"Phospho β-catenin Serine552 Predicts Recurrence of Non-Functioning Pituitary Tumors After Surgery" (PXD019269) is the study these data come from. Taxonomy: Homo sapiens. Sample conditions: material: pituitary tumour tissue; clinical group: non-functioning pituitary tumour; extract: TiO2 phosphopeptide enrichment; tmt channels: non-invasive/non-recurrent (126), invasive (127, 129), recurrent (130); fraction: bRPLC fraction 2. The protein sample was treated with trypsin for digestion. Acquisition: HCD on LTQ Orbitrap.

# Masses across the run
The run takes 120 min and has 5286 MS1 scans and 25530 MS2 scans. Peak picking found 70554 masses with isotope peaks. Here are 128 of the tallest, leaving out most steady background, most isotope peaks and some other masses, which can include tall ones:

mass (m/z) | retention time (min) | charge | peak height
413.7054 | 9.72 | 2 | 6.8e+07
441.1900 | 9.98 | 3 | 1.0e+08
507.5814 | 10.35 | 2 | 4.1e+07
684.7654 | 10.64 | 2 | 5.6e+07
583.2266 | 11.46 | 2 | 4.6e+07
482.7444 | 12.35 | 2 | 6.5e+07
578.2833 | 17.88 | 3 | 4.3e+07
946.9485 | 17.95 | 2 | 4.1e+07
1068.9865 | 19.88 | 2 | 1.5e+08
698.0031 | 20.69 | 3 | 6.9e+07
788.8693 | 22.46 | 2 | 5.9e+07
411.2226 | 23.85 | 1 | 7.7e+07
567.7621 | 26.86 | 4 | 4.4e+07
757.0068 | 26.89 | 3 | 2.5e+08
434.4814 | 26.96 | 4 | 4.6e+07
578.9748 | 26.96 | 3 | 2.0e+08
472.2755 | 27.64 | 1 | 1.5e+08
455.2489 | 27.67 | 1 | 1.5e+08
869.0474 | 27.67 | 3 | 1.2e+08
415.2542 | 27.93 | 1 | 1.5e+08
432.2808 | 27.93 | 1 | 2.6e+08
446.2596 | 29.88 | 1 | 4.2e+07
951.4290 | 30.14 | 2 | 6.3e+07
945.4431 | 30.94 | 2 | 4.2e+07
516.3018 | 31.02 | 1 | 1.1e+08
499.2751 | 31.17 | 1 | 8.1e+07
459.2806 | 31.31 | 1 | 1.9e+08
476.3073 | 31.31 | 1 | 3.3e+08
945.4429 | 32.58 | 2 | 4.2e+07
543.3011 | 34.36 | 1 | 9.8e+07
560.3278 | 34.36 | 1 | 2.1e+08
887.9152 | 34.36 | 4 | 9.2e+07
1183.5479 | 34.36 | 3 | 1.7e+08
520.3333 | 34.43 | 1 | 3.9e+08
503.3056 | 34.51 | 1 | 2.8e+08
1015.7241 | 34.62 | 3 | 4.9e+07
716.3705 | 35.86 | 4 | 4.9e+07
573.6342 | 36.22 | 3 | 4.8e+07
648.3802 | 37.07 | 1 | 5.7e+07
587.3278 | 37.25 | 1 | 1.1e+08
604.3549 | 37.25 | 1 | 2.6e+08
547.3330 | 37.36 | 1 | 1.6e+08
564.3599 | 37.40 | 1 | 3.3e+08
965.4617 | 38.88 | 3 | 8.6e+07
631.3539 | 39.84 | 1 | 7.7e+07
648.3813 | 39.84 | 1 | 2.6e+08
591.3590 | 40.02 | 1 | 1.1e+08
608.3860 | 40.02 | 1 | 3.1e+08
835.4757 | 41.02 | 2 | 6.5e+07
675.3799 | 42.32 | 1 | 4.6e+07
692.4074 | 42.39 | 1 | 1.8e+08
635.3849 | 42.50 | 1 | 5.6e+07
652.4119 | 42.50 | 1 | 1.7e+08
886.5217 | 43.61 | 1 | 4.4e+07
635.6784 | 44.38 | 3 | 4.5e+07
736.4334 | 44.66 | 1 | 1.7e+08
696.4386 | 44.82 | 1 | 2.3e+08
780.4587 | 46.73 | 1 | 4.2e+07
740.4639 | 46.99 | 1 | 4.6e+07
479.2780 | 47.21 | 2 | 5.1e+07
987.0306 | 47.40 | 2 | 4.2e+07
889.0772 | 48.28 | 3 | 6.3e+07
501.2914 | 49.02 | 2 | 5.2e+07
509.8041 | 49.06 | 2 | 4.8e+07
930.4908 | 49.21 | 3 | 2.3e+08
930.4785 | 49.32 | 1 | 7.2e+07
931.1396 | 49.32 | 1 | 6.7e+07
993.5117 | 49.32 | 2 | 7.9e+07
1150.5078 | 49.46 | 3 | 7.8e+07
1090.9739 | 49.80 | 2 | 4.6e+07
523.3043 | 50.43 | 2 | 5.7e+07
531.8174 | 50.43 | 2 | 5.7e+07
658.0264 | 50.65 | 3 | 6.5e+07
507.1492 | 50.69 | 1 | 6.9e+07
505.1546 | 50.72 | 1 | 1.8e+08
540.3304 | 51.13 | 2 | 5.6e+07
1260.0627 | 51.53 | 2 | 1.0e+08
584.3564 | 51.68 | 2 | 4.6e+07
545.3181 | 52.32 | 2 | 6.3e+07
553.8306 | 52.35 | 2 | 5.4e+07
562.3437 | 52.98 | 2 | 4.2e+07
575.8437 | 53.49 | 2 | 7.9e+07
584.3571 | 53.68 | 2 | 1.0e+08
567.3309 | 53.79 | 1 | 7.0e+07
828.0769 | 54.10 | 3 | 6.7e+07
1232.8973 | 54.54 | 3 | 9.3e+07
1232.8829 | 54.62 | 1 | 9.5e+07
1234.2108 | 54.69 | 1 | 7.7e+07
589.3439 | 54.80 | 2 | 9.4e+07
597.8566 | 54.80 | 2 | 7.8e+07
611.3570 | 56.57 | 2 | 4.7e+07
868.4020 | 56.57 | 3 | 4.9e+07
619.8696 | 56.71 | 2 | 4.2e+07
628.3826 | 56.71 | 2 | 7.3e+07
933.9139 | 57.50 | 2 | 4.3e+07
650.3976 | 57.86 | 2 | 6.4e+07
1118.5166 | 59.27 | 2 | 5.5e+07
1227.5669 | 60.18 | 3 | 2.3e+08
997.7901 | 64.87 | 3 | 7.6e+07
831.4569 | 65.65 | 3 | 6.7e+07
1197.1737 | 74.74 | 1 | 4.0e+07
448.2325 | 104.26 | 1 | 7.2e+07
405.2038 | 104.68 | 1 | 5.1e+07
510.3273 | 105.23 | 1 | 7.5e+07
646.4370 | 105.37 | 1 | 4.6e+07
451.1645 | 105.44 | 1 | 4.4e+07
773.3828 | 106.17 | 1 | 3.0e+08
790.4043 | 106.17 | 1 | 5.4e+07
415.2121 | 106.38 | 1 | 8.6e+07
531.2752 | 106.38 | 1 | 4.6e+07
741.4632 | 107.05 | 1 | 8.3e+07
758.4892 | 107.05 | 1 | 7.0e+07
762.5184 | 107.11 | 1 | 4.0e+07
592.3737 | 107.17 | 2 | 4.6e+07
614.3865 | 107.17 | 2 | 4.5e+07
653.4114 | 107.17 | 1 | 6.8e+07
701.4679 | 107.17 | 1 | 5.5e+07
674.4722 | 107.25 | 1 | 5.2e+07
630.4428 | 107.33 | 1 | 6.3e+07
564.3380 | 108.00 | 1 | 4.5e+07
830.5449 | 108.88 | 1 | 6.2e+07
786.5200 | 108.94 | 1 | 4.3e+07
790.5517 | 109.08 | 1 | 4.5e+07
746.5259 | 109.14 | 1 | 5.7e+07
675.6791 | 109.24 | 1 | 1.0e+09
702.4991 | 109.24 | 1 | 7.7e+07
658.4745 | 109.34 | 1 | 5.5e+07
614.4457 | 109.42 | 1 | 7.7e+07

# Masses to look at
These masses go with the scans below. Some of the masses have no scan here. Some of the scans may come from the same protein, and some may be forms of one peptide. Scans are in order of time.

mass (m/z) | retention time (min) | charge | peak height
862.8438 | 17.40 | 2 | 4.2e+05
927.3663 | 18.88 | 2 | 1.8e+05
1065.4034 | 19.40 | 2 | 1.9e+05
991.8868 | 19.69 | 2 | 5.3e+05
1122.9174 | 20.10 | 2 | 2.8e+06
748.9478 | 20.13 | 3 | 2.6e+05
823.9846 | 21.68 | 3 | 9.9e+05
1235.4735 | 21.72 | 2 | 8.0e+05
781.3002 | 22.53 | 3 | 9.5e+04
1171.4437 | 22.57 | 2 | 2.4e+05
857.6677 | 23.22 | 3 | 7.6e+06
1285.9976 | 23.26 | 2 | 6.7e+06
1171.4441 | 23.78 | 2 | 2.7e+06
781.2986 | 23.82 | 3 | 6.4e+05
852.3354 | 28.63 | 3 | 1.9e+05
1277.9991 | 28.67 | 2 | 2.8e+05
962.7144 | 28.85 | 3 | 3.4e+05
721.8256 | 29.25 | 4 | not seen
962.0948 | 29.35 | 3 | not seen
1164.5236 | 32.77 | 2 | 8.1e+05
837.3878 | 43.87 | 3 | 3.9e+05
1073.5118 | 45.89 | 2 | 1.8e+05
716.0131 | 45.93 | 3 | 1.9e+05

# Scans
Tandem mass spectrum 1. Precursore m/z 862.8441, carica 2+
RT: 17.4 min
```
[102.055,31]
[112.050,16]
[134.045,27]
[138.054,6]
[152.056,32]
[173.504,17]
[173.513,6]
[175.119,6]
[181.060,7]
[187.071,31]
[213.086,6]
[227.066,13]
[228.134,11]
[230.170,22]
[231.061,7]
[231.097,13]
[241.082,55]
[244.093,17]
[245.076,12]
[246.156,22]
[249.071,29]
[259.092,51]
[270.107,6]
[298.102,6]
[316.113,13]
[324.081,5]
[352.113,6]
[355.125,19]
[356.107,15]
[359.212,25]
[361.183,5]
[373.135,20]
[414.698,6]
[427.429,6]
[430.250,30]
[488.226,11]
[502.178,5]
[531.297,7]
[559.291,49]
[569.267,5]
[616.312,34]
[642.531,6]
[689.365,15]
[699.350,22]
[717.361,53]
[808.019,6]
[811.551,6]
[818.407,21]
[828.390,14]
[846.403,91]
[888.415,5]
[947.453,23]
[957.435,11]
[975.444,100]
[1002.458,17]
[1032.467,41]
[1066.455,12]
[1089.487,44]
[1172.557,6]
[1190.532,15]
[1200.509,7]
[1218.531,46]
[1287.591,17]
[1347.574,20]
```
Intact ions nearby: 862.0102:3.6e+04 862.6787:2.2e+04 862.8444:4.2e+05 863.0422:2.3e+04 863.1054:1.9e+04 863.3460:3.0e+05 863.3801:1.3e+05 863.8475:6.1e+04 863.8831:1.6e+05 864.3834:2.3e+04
Top candidate: [TMT6plex]-EAEGTEEGGEEEDD (high)
From: Neurosecretory protein VGF (VGF, O15240)
Fragment assignments: 134.05 = y1 | 249.07 = y2 | 359.21 = b1 | 430.25 = b2 | 559.29 = b3 | 616.31 = b4 | 717.36 = b5 | 846.40 = b6 | 975.44 = b7 | 1032.47 = b8 | 1089.49 = b9 | 1218.53 = b10 | 1347.57 = b11 | 231.06 = y2-H2O | 699.35 = b5-H2O | 828.39 = b6-H2O | 957.44 = b7-H2O | 531.30 = a3 | 689.37 = a5 | 818.41 = a6 | 947.45 = a7 | 1190.53 = a10 | 187.07 = internal EG | 213.09 = internal TE-H2O | 227.07 = internal ED-H2O | 231.10 = internal TE | 241.08 = internal EE-H2O | 244.09 = internal EGG | 245.08 = internal ED | 259.09 = internal EE | 298.10 = internal EEG-H2O | 316.11 = internal EEG | 373.14 = internal EEGG | 102.06 = immonium E | 230.17 = whole tag

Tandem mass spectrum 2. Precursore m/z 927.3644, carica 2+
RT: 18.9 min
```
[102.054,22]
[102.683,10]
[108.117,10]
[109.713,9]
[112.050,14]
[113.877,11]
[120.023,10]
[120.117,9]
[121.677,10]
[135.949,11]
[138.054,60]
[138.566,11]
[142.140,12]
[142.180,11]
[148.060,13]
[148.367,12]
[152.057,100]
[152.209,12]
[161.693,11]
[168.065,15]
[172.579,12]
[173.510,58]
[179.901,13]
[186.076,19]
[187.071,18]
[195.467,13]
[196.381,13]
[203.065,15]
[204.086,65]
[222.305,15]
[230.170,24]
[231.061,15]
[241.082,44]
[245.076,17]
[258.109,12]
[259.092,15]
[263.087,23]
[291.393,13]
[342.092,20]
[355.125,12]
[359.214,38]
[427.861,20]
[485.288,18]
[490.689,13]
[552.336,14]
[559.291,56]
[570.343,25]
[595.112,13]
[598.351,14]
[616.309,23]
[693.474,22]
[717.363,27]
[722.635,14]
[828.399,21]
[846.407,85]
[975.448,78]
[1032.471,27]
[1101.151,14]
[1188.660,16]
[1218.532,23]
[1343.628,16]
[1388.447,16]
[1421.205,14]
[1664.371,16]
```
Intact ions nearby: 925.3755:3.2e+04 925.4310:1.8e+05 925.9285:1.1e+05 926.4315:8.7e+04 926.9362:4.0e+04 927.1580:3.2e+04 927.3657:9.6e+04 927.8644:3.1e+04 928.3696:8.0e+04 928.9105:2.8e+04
Compared with scan 1, this peptide measures about 129.04 Da heavier. Shared peaks include scan 1's b1, b3, b4, b5, b6, b7, b8 and b10. Shifted by that mass: scan 1's y1 to 263.09 (y2 here).
Top candidate: [TMT6plex]-EAEGTEEGGEEEDDE (high)
From: Neurosecretory protein VGF (VGF, O15240)
Fragment assignments: 148.06 = y1 | 263.09 = y2 | 359.21 = b1 | 559.29 = b3 | 616.31 = b4 | 717.36 = b5 | 846.41 = b6 | 975.45 = b7 | 1032.47 = b8 | 1218.53 = b10 | 245.08 = y2-H2O | 828.40 = b6-H2O | 258.11 = internal AEG | 102.05 = immonium E | 230.17 = whole tag

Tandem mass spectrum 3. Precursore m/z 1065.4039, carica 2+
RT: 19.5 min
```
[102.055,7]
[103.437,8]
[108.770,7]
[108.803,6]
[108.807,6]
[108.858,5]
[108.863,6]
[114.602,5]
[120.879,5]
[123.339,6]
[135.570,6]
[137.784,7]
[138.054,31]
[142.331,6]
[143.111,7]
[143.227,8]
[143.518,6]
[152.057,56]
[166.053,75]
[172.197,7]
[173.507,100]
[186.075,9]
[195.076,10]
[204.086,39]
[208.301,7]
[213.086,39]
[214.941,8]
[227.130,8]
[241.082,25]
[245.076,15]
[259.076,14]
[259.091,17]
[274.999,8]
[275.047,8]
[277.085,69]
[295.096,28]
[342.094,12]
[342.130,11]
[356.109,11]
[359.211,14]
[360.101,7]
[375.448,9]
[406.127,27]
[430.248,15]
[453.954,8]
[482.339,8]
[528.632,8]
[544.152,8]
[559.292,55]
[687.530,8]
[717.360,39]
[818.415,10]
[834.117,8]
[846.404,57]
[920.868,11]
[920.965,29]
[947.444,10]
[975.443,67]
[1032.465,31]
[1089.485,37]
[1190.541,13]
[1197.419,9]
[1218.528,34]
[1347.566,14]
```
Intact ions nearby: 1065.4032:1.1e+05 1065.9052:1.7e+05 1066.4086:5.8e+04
Relative to scan 2, the neutral mass is about 276.08 Da heavier. Shared peaks include that scan's b1, b3, b5, b6, b7, b8 and b10.
Top candidate: [TMT6plex]-EAEGTEEGGEEEDDEEM[Oxidation] (high)
From: Neurosecretory protein VGF (VGF, O15240)
Fragment assignments: 166.05 = y1 | 295.10 = y2 | 359.21 = b1 | 430.25 = b2 | 559.29 = b3 | 717.36 = b5 | 846.40 = b6 | 975.44 = b7 | 1032.47 = b8 | 1089.49 = b9 | 1218.53 = b10 | 1347.57 = b11 | 277.09 = y2-H2O | 406.13 = y3-H2O | 947.44 = a7 | 1190.54 = a10 | 241.08 = internal EE-H2O | 245.08 = internal ED | 259.09 = internal EE | 342.09 = internal EDD-H2O | 360.10 = internal EDD | 102.06 = immonium E

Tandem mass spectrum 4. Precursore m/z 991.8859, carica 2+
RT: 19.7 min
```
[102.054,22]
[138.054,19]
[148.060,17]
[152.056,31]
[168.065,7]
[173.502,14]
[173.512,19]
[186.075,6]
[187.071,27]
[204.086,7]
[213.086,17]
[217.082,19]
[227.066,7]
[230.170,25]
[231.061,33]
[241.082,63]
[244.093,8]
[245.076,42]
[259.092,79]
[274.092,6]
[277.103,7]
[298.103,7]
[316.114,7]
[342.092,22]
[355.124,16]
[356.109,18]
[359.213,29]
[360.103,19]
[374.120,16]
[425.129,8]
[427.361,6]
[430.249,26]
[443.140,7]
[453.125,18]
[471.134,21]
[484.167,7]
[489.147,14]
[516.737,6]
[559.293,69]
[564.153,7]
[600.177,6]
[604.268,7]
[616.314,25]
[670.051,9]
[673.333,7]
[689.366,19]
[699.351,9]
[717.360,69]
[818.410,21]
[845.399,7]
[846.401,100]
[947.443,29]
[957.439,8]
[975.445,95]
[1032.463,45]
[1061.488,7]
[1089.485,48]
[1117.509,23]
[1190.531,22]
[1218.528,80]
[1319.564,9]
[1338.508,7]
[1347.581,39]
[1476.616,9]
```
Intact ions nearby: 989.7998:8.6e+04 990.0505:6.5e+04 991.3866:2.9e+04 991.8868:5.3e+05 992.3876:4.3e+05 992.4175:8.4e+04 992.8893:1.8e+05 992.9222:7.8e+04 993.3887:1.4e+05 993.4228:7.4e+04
Against scan 2, this peptide measures about 129.04 Da heavier. Shared peaks include that scan's b3, b4, b5, b6, b7, b8, b10 and y1.
Top candidate: [TMT6plex]-EAEGTEEGGEEEDDEE (high)
From: Neurosecretory protein VGF (VGF, O15240)
Fragment assignments: 148.06 = y1 | 277.10 = y2 | 359.21 = b1 | 430.25 = b2 | 559.29 = b3 | 616.31 = b4 | 717.36 = b5 | 846.40 = b6 | 975.45 = b7 | 1032.46 = b8 | 1089.49 = b9 | 1218.53 = b10 | 1347.58 = b11 | 1476.62 = b12 | 259.09 = y2-H2O | 374.12 = y3-H2O | 489.15 = y4-H2O | 699.35 = b5-H2O | 957.44 = b7-H2O | 689.37 = a5 | 818.41 = a6 | 1061.49 = a9 | 1190.53 = a10 | 187.07 = internal EG | 217.08 = internal ED-CO | 227.07 = internal ED-H2O | 231.06 = internal DD | 244.09 = internal EGG | 245.08 = internal ED | 298.10 = internal EEG-H2O | 316.11 = internal EEG | 342.09 = internal EDD-H2O | 360.10 = internal EDD | 102.05 = immonium E | 230.17 = whole tag

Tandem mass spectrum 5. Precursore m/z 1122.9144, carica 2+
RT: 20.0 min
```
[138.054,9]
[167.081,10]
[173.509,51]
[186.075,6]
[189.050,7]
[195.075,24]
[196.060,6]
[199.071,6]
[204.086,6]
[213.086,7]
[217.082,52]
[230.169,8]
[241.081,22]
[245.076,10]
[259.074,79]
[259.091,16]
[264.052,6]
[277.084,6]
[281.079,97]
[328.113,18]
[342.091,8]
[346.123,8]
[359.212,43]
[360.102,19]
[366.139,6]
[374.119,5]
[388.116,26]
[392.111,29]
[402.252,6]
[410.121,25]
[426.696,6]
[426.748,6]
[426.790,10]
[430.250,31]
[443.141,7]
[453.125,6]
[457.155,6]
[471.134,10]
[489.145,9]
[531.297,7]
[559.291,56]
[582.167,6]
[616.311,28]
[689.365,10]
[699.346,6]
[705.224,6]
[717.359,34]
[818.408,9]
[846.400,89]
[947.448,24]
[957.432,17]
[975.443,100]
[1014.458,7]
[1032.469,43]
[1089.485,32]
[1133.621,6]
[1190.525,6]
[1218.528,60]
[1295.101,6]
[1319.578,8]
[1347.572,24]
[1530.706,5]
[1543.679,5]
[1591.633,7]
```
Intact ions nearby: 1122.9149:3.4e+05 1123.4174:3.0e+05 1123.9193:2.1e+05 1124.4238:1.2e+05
Compared with scan 3, the neutral mass is about 115.02 Da heavier. The peaks in common include scan 3's b3, b5, b6, b7, b8, b9, b10 and b11. Shifted by that mass: scan 3's y1 to 281.08 (y2 here), y2 to 410.12 (y3 here).
Top candidate: [TMT6plex]-EAEGTEEGGEEEDDEEM[Oxidation]D (high)
From: Neurosecretory protein VGF (VGF, O15240)
Fragment assignments: 281.08 = y2 | 410.12 = y3 | 359.21 = b1 | 430.25 = b2 | 559.29 = b3 | 616.31 = b4 | 717.36 = b5 | 846.40 = b6 | 975.44 = b7 | 1032.47 = b8 | 1089.49 = b9 | 1218.53 = b10 | 1347.57 = b11 | 1591.63 = b13 | 217.08 = y2-CH4SO | 346.12 = y3-CH4SO | 392.11 = y3-H2O | 699.35 = b5-H2O | 957.43 = b7-H2O | 1014.46 = b8-H2O | 402.25 = a2 | 531.30 = a3 | 689.37 = a5 | 818.41 = a6 | 947.45 = a7 | 1190.53 = a10 | 1319.58 = a11 | 241.08 = internal EE-H2O | 245.08 = internal ED | 259.07 = internal EM[Oxidation]-H2O | 259.09 = internal EE | 277.08 = internal EM[Oxidation] | 342.09 = internal EDD-H2O | 360.10 = internal EDD | 374.12 = internal EED | 489.15 = internal EEDD | 230.17 = whole tag

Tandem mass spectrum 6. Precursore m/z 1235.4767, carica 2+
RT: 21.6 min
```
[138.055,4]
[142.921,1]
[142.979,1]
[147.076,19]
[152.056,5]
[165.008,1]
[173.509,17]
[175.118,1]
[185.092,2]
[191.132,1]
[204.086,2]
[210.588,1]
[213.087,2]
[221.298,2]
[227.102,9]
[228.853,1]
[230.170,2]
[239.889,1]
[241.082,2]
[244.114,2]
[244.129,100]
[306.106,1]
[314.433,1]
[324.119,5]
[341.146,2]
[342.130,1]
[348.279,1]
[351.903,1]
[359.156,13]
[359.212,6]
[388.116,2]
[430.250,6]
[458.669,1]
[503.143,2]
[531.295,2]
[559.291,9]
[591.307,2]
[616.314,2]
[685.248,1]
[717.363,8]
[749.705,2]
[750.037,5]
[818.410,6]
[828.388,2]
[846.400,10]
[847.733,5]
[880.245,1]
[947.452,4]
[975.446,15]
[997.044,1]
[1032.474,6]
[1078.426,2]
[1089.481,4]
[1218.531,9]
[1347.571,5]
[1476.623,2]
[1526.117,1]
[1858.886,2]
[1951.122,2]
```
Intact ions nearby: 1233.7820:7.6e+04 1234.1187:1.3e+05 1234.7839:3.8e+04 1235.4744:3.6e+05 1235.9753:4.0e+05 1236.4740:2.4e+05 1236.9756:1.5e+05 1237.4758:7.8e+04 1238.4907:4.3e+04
Against scan 5, the neutral mass is about 225.12 Da heavier. Recurring here: that scan's b4, b5, b6, b7, b8, b9, b10 and b11.
Top candidate: [TMT6plex]-EAEGTEEGGEEEDDEEM[Oxidation]DPQ (high)
From: Neurosecretory protein VGF (VGF, O15240)
Fragment assignments: 147.08 = y1 | 244.13 = y2 | 359.16 = y3 | 359.21 = b1 | 430.25 = b2 | 559.29 = b3 | 616.31 = b4 | 717.36 = b5 | 846.40 = b6 | 975.45 = b7 | 1032.47 = b8 | 1089.48 = b9 | 1218.53 = b10 | 1347.57 = b11 | 1476.62 = b12 | 227.10 = y2-NH3 | 341.15 = y3-H2O | 342.13 = y3-NH3 | 828.39 = b6-H2O | 531.30 = a3 | 818.41 = a6 | 947.45 = a7 | 185.09 = internal DP-CO | 213.09 = internal DP | 230.17 = whole tag

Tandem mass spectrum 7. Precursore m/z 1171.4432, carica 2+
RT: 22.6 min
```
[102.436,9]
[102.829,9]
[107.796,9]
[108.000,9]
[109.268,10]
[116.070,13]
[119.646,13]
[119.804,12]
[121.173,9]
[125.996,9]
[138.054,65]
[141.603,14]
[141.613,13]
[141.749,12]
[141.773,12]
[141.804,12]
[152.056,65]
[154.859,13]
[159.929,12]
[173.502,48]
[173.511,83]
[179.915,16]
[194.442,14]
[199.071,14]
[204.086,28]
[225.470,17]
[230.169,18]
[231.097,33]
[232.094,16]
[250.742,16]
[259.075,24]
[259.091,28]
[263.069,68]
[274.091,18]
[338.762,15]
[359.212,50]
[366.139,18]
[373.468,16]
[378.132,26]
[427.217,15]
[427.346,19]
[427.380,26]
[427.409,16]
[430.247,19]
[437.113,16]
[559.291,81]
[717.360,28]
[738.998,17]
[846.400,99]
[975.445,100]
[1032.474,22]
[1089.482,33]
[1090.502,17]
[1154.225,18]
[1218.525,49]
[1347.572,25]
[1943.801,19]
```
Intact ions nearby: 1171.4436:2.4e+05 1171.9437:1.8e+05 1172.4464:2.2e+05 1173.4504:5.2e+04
Compared with scan 5, this peptide measures about 97.06 Da heavier. The peaks in common include scan 5's b3, b5, b6, b7, b8, b9, b10 and b11. Moved by the same mass: scan 5's y2 to 378.13 (y3 here).
Top candidate: [TMT6plex]-EAEGTEEGGEEEDDEEM[Oxidation]DP (high)
From: Neurosecretory protein VGF (VGF, O15240)
Fragment assignments: 116.07 = y1 | 231.10 = y2 | 378.13 = y3 | 359.21 = b1 | 430.25 = b2 | 559.29 = b3 | 717.36 = b5 | 846.40 = b6 | 975.45 = b7 | 1032.47 = b8 | 1089.48 = b9 | 1218.53 = b10 | 1347.57 = b11 | 230.17 = whole tag

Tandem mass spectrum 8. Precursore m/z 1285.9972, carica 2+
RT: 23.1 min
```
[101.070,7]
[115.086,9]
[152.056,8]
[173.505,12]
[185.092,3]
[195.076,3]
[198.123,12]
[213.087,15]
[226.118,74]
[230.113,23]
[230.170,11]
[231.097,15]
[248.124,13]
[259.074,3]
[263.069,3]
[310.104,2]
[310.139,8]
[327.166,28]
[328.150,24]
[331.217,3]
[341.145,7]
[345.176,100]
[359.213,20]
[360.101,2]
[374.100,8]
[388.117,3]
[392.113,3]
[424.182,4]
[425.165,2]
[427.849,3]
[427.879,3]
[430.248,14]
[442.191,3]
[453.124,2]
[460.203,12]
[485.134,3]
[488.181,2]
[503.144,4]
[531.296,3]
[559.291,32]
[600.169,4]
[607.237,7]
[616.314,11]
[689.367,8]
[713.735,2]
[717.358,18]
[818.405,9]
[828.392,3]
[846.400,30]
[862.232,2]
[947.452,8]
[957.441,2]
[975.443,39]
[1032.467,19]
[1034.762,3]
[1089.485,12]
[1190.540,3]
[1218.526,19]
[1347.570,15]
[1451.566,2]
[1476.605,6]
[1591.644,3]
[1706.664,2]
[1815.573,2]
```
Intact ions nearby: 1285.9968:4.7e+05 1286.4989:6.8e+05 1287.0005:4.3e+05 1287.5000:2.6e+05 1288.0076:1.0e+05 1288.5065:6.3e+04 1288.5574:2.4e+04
Relative to scan 6, the neutral mass is about 101.04 Da heavier. Shared peaks include scan 6's b5, b6, b7, b8, b9, b10, b11 and b12. Shifted by that mass: that scan's y1 to 248.12 (y2 here), y2 to 345.18 (y3 here), y3 to 460.20 (y4 here).
Top candidate: [TMT6plex]-EAEGTEEGGEEEDDEEM[Oxidation]DPQT (high)
From: Neurosecretory protein VGF (VGF, O15240)
Fragment assignments: 248.12 = y2 | 345.18 = y3 | 460.20 = y4 | 607.24 = y5 | 359.21 = b1 | 430.25 = b2 | 559.29 = b3 | 616.31 = b4 | 717.36 = b5 | 846.40 = b6 | 975.44 = b7 | 1032.47 = b8 | 1089.49 = b9 | 1218.53 = b10 | 1347.57 = b11 | 1476.61 = b12 | 1591.64 = b13 | 1706.66 = b14 | 230.11 = y2-H2O | 231.10 = y2-NH3 | 327.17 = y3-H2O | 328.15 = y3-NH3 | 442.19 = y4-H2O | 828.39 = b6-H2O | 957.44 = b7-H2O | 331.22 = a1 | 531.30 = a3 | 689.37 = a5 | 818.41 = a6 | 947.45 = a7 | 1190.54 = a10 | 185.09 = internal DP-CO | 198.12 = internal PQ-CO | 213.09 = internal DP | 226.12 = internal PQ | 263.07 = internal M[Oxidation]D | 341.15 = internal DPQ | 360.10 = internal EDD | 374.10 = internal EM[Oxidation]D-H2O | 392.11 = internal EM[Oxidation]D | 488.18 = internal M[Oxidation]DPQ | 101.07 = immonium Q | 230.17 = whole tag

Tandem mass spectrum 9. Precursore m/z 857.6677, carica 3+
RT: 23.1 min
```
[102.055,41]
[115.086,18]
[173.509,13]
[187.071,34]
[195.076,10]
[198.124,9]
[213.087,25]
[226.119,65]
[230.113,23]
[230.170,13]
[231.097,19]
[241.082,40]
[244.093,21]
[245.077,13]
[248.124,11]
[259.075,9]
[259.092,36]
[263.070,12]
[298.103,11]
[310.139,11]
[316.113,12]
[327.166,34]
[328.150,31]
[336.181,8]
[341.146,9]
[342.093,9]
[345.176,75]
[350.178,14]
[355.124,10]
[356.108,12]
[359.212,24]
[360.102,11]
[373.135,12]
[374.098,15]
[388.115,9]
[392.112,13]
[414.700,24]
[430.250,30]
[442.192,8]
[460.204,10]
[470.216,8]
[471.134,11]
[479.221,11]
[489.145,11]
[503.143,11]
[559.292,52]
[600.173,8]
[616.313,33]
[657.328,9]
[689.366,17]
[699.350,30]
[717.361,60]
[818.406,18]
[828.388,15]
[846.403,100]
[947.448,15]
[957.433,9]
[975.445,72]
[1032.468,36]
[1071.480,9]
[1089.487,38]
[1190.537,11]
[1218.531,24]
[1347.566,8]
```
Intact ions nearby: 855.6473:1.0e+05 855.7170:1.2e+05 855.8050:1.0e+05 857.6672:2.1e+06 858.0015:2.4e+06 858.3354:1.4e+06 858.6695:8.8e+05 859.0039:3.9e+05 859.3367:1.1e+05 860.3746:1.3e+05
Same neutral mass as scan 8, in a different charge state and at about the same time. The peaks in common include scan 8's b7, b8, b9, b10, b11, y2, y3 and y4.
Top candidate: [TMT6plex]-EAEGTEEGGEEEDDEEM[Oxidation]DPQT (high)
From: Neurosecretory protein VGF (VGF, O15240)
Fragment assignments: 248.12 = y2 | 345.18 = y3 | 460.20 = y4 | 359.21 = b1 | 430.25 = b2 | 559.29 = b3 | 616.31 = b4 | 717.36 = b5 | 846.40 = b6 | 975.45 = b7 | 1032.47 = b8 | 1089.49 = b9 | 1218.53 = b10 | 1347.57 = b11 | 102.06 = y1-H2O | 230.11 = y2-H2O | 231.10 = y2-NH3 | 327.17 = y3-H2O | 328.15 = y3-NH3 | 442.19 = y4-H2O | 699.35 = b5-H2O | 828.39 = b6-H2O | 957.43 = b7-H2O | 1071.48 = b9-H2O | 689.37 = a5 | 818.41 = a6 | 947.45 = a7 | 1190.54 = a10 | 187.07 = internal EG | 198.12 = internal PQ-CO | 213.09 = internal DP | 226.12 = internal PQ | 241.08 = internal EE-H2O | 244.09 = internal EGG | 245.08 = internal ED | 259.09 = internal EE | 263.07 = internal M[Oxidation]D | 298.10 = internal EEG-H2O | 316.11 = internal EEG | 341.15 = internal DPQ | 342.09 = internal EDD-H2O | 360.10 = internal EDD | 373.14 = internal EEGG | 374.10 = internal EM[Oxidation]D-H2O | 392.11 = internal EM[Oxidation]D | 489.15 = internal EEDD | 230.17 = whole tag

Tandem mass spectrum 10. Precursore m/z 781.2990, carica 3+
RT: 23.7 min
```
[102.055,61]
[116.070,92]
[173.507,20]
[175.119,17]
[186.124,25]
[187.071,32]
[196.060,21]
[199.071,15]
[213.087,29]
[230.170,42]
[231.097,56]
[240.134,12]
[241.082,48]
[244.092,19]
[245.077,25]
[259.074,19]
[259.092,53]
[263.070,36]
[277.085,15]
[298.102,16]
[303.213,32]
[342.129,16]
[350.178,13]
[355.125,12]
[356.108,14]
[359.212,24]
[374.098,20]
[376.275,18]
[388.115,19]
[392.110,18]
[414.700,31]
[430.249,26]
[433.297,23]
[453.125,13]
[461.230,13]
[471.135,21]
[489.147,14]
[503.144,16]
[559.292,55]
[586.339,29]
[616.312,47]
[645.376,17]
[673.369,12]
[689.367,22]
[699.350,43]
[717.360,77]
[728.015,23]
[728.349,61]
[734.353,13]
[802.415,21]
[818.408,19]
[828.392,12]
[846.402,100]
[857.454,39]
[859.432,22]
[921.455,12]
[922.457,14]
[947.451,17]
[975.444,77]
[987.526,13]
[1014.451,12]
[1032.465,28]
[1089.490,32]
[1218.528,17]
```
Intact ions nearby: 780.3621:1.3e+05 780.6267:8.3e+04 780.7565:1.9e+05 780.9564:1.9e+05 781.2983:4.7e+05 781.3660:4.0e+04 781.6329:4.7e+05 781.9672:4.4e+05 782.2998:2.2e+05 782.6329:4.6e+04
Same neutral mass as scan 7, at another charge. Recurring here: that scan's b5, b6, b7, b8, b9, b10, y1 and y2.
Top candidate: [TMT6plex]-EAEGTEEGGEEEDDEEM[Oxidation]DP (high)
From: Neurosecretory protein VGF (VGF, O15240)
Fragment assignments: 116.07 = y1 | 231.10 = y2 | 359.21 = b1 | 430.25 = b2 | 559.29 = b3 | 616.31 = b4 | 717.36 = b5 | 846.40 = b6 | 975.44 = b7 | 1032.47 = b8 | 1089.49 = b9 | 1218.53 = b10 | 213.09 = y2-H2O | 699.35 = b5-H2O | 828.39 = b6-H2O | 1014.45 = b8-H2O | 689.37 = a5 | 818.41 = a6 | 947.45 = a7 | 244.09 = internal EGG | 374.10 = internal EM[Oxidation]D-H2O | 392.11 = internal EM[Oxidation]D | 489.15 = internal EEDD | 102.06 = immonium E | 230.17 = whole tag

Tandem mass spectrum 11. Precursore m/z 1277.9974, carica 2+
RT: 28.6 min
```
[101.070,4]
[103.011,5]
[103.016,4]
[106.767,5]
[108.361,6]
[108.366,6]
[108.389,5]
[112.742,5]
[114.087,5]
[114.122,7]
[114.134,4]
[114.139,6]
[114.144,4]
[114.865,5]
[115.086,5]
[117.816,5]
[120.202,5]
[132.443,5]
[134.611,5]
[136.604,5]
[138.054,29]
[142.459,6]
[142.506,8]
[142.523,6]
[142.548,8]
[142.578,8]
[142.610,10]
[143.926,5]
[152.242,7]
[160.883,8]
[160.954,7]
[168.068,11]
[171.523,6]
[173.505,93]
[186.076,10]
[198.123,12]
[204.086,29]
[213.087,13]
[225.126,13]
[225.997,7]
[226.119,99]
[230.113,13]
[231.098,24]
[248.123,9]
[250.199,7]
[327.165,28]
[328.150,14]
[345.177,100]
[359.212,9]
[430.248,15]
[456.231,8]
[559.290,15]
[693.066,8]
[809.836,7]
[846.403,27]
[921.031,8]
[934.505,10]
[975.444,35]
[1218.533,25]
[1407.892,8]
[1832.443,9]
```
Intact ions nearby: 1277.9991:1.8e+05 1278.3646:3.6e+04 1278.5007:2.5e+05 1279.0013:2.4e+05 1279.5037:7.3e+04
Against scan 8, this peptide measures about 16.00 Da lighter. Shared peaks include scan 8's b1, b2, b3, b6, b7, b10, y2 and y3.
Top candidate: [TMT6plex]-EAEGTEEGGEEEDDEEMDPQT (fairly high)
From: Neurosecretory protein VGF (VGF, O15240)
Fragment assignments: 248.12 = y2 | 345.18 = y3 | 359.21 = b1 | 430.25 = b2 | 559.29 = b3 | 846.40 = b6 | 975.44 = b7 | 1218.53 = b10 | 230.11 = y2-H2O | 231.10 = y2-NH3 | 327.17 = y3-H2O | 328.15 = y3-NH3 | 101.07 = immonium Q

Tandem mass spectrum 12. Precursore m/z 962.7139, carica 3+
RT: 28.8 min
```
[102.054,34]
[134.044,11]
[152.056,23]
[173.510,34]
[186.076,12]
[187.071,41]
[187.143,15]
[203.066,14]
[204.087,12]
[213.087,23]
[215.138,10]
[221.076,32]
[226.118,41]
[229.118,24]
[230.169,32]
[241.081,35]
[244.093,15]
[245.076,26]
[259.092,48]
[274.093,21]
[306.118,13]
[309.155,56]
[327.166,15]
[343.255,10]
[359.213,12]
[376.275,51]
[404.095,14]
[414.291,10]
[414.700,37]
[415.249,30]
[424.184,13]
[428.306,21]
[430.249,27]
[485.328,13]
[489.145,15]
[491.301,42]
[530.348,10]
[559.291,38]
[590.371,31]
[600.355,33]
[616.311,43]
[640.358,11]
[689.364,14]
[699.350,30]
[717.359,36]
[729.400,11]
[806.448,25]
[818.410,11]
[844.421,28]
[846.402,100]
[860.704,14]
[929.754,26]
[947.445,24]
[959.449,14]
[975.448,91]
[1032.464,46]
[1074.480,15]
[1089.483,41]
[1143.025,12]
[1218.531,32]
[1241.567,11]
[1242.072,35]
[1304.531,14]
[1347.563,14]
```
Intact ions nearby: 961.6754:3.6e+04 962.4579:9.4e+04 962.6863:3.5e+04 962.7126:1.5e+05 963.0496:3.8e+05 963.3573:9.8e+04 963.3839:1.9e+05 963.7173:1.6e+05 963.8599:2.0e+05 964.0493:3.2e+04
Relative to scan 9, the neutral mass is about 315.14 Da heavier. Shared peaks include that scan's b4, b5, b6, b7, b8, b9, b10 and b11.
Top candidate: [TMT6plex]-EAEGTEEGGEEEDDEEM[Oxidation]DPQTIDS (medium); or [TMT6plex]-EAEGTEEGGEEEDDEEMDP[Oxidation]QTIDS (very low)
Too few site-determining ions to place the modification firmly.
From: Neurosecretory protein VGF (VGF, O15240)
Fragment assignments, taking the likeliest candidate: 221.08 = y2 | 359.21 = b1 | 430.25 = b2 | 559.29 = b3 | 616.31 = b4 | 717.36 = b5 | 846.40 = b6 | 975.45 = b7 | 1032.46 = b8 | 1089.48 = b9 | 1218.53 = b10 | 1347.56 = b11 | 203.07 = y2-H2O | 699.35 = b5-H2O | 689.36 = a5 | 818.41 = a6 | 947.45 = a7 | 244.09 = internal EGG | 309.16 = internal PQT-H2O | 327.17 = internal PQT | 489.15 = internal EEDD | 102.05 = immonium E | 230.17 = whole tag

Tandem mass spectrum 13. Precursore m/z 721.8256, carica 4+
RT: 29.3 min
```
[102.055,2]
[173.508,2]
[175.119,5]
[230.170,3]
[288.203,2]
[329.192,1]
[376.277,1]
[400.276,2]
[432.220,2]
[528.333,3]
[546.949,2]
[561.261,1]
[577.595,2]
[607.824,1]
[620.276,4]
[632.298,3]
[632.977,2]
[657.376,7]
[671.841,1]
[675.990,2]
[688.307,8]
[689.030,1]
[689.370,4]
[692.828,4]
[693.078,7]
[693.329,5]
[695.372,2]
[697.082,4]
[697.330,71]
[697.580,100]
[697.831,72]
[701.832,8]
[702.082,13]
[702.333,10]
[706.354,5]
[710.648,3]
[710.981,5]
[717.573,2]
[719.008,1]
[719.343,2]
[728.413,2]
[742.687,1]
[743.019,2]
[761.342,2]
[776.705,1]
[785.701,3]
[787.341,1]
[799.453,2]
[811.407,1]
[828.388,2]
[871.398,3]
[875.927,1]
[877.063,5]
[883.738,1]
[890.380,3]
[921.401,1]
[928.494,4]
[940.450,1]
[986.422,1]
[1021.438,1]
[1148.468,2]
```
Top candidate: [TMT6plex]-GLQEAAEERES[Phospho]AREEEEAEQER (high)
From: Neurosecretory protein VGF (VGF, O15240)
Fragment assignments: 175.12 = y1 | 432.22 = y3 | 561.26 = y4 | 632.30 = y5 | 761.34 = y6 | 890.38 = y7 | 1148.47 = y9 | 688.31 = y11 2+ | 400.28 = b2 | 528.33 = b3 | 657.38 = b4 | 728.41 = b5 | 799.45 = b6 | 928.49 = b7 | 671.84 = b10 2+ | 787.34 = y13-H3PO4 2+ | 706.35 = b11-H3PO4 2+ | 697.33 = prec-H3PO4 4+ | 717.57 = prec-NH3 4+ | 102.06 = immonium E | 230.17 = whole tag | 697.58 = prec-H3PO4 4+ iso1 | 697.83 = prec-H3PO4 4+ iso2

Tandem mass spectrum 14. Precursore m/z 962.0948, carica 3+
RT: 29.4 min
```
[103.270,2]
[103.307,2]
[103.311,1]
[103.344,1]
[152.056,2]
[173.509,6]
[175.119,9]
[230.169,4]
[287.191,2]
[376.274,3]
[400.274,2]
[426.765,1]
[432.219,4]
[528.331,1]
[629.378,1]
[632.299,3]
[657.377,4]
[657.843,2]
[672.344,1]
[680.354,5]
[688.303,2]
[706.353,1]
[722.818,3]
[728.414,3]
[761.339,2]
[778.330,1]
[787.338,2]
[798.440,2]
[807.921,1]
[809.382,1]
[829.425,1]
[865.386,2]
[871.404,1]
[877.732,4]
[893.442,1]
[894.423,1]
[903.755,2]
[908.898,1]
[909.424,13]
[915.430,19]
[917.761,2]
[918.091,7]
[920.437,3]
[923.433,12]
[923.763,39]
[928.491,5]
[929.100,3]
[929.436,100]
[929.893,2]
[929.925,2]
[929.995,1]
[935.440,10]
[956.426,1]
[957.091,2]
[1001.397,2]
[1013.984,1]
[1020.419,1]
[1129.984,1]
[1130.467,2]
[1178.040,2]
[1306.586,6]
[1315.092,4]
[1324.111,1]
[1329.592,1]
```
The same neutral mass as scan 13, in a different charge state and at about the same time. The peaks in common include scan 13's b4, b5, b7, y1, y3, y5, y6 and y11 2+.
Top candidate: [TMT6plex]-GLQEAAEERES[Phospho]AREEEEAEQER (high)
From: Neurosecretory protein VGF (VGF, O15240)
Fragment assignments: 175.12 = y1 | 432.22 = y3 | 632.30 = y5 | 761.34 = y6 | 688.30 = y11 2+ | 287.19 = b1 | 400.27 = b2 | 528.33 = b3 | 657.38 = b4 | 728.41 = b5 | 928.49 = b7 | 1130.47 = y9-H2O | 722.82 = y12-H3PO4 2+ | 787.34 = y13-H3PO4 2+ | 865.39 = y14-H3PO4 2+ | 1129.98 = y19-H3PO4 2+ | 706.35 = b11-H3PO4 2+ | 1178.04 = b19-H3PO4 2+ | 1306.59 = b21-H3PO4 2+ | 629.38 = a4 | 929.44 = prec-H3PO4 3+ | 956.43 = prec-NH3 3+ | 230.17 = whole tag

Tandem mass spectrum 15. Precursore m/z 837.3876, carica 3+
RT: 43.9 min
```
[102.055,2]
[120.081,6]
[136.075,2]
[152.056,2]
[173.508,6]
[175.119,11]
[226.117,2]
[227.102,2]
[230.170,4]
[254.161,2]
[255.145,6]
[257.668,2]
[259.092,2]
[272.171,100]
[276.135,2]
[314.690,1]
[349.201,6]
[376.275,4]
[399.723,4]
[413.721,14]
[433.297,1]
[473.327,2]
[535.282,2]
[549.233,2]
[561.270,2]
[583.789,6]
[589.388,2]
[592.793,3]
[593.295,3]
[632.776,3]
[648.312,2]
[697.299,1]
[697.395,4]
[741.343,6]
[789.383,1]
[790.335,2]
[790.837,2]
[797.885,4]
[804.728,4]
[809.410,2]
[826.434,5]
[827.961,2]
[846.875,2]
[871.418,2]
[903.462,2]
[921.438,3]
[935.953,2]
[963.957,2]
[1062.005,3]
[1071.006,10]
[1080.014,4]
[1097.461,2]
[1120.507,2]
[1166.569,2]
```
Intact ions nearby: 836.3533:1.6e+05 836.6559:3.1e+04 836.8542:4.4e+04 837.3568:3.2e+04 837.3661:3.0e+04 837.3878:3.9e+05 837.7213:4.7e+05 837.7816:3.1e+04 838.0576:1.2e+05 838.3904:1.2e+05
Top candidate: [TMT6plex]-GARNS[Phospho]EPQDEGELFQGVDPR (high)
From: Neurosecretory protein VGF (VGF, O15240)
Fragment assignments: 175.12 = y1 | 272.17 = y2 | 257.67 = b3 2+ | 314.69 = b4 2+ | 632.78 = b9 2+ | 697.30 = b10 2+ | 790.34 = b12 2+ | 846.88 = b13 2+ | 254.16 = y2-H2O | 255.15 = y2-NH3 | 697.40 = b5-H3PO4 | 349.20 = b5-H3PO4 2+ | 826.43 = b6-H3PO4 | 413.72 = b6-H3PO4 2+ | 1166.57 = b9-H3PO4 | 583.79 = b9-H3PO4 2+ | 648.31 = b10-H3PO4 2+ | 741.34 = b12-H3PO4 2+ | 797.89 = b13-H3PO4 2+ | 871.42 = b14-H3PO4 2+ | 963.96 = b16-H3PO4 2+ | 1071.01 = b18-H3PO4 2+ | 804.73 = prec-H3PO4 3+ | 226.12 = internal PQ | 227.10 = internal EP | 276.14 = internal FQ | 102.06 = immonium E | 120.08 = immonium F | 230.17 = whole tag | 790.84 = b12 2+ iso1

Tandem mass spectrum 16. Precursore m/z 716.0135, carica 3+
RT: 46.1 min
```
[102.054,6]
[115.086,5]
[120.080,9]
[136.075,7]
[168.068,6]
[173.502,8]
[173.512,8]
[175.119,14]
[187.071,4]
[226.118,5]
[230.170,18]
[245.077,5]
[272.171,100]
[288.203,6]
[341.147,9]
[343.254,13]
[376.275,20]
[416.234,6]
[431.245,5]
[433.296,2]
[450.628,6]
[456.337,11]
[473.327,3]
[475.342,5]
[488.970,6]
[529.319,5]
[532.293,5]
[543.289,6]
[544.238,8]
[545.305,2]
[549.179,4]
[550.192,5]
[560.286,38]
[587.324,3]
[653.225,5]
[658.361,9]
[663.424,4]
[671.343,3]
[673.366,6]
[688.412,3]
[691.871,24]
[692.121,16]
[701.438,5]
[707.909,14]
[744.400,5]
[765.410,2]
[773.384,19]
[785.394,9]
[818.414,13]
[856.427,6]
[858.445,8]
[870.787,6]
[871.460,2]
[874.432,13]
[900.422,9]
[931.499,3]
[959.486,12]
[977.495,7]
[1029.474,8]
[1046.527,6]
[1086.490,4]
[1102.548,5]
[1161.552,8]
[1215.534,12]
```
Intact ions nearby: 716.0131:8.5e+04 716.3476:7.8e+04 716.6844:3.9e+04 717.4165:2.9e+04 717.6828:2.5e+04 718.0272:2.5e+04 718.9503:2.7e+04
Top candidate: [TMT6plex]-NSEPQDEGELFQGVDPR (high)
From: Neurosecretory protein VGF (VGF, O15240)
Fragment assignments: 175.12 = y1 | 272.17 = y2 | 543.29 = y5 | 671.34 = y6 | 818.41 = y7 | 931.50 = y8 | 431.25 = b2 | 560.29 = b3 | 785.39 = b5 | 900.42 = b6 | 1029.47 = b7 | 1086.49 = b8 | 1215.53 = b9 | 532.29 = a3 | 341.15 = internal PQD | 102.05 = immonium E | 120.08 = immonium F | 230.17 = whole tag

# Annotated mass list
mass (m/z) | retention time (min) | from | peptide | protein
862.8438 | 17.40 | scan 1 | [TMT6plex]-EAEGTEEGGEEEDD | VGF
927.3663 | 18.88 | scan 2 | [TMT6plex]-EAEGTEEGGEEEDDE | VGF
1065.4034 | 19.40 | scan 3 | [TMT6plex]-EAEGTEEGGEEEDDEEM[Oxidation] | VGF
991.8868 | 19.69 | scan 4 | [TMT6plex]-EAEGTEEGGEEEDDEE | VGF
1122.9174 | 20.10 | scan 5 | [TMT6plex]-EAEGTEEGGEEEDDEEM[Oxidation]D | VGF
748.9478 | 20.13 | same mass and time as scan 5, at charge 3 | [TMT6plex]-EAEGTEEGGEEEDDEEM[Oxidation]D | VGF
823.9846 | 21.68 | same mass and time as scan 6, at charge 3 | [TMT6plex]-EAEGTEEGGEEEDDEEM[Oxidation]DPQ | VGF
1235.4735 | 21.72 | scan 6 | [TMT6plex]-EAEGTEEGGEEEDDEEM[Oxidation]DPQ | VGF
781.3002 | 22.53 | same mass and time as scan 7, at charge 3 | [TMT6plex]-EAEGTEEGGEEEDDEEM[Oxidation]DP | VGF
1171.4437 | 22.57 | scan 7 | [TMT6plex]-EAEGTEEGGEEEDDEEM[Oxidation]DP | VGF
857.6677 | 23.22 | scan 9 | [TMT6plex]-EAEGTEEGGEEEDDEEM[Oxidation]DPQT | VGF
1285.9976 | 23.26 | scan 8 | [TMT6plex]-EAEGTEEGGEEEDDEEM[Oxidation]DPQT | VGF
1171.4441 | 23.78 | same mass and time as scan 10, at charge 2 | [TMT6plex]-EAEGTEEGGEEEDDEEM[Oxidation]DP | VGF
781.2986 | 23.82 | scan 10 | [TMT6plex]-EAEGTEEGGEEEDDEEM[Oxidation]DP | VGF
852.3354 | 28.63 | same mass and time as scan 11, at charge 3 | [TMT6plex]-EAEGTEEGGEEEDDEEMDPQT | VGF
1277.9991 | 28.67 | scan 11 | [TMT6plex]-EAEGTEEGGEEEDDEEMDPQT | VGF
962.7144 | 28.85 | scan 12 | [TMT6plex]-EAEGTEEGGEEEDDEEM[Oxidation]DPQTIDS (site uncertain) | VGF
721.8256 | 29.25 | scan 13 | [TMT6plex]-GLQEAAEERES[Phospho]AREEEEAEQER | VGF
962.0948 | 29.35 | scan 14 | [TMT6plex]-GLQEAAEERES[Phospho]AREEEEAEQER | VGF
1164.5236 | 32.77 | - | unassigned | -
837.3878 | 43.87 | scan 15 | [TMT6plex]-GARNS[Phospho]EPQDEGELFQGVDPR | VGF
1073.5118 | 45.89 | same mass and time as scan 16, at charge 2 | [TMT6plex]-NSEPQDEGELFQGVDPR | VGF
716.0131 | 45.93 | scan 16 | [TMT6plex]-NSEPQDEGELFQGVDPR | VGF

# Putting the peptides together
- Scans 1, 2, 3, 4, 5, 6, 7, 8, 9, 10, 11, 12, 13, 14, 15 and 16: 12 peptides of Neurosecretory protein VGF (VGF, O15240). These scans cover residues 61-80, 350-371 and 431-454 of its 615 residues.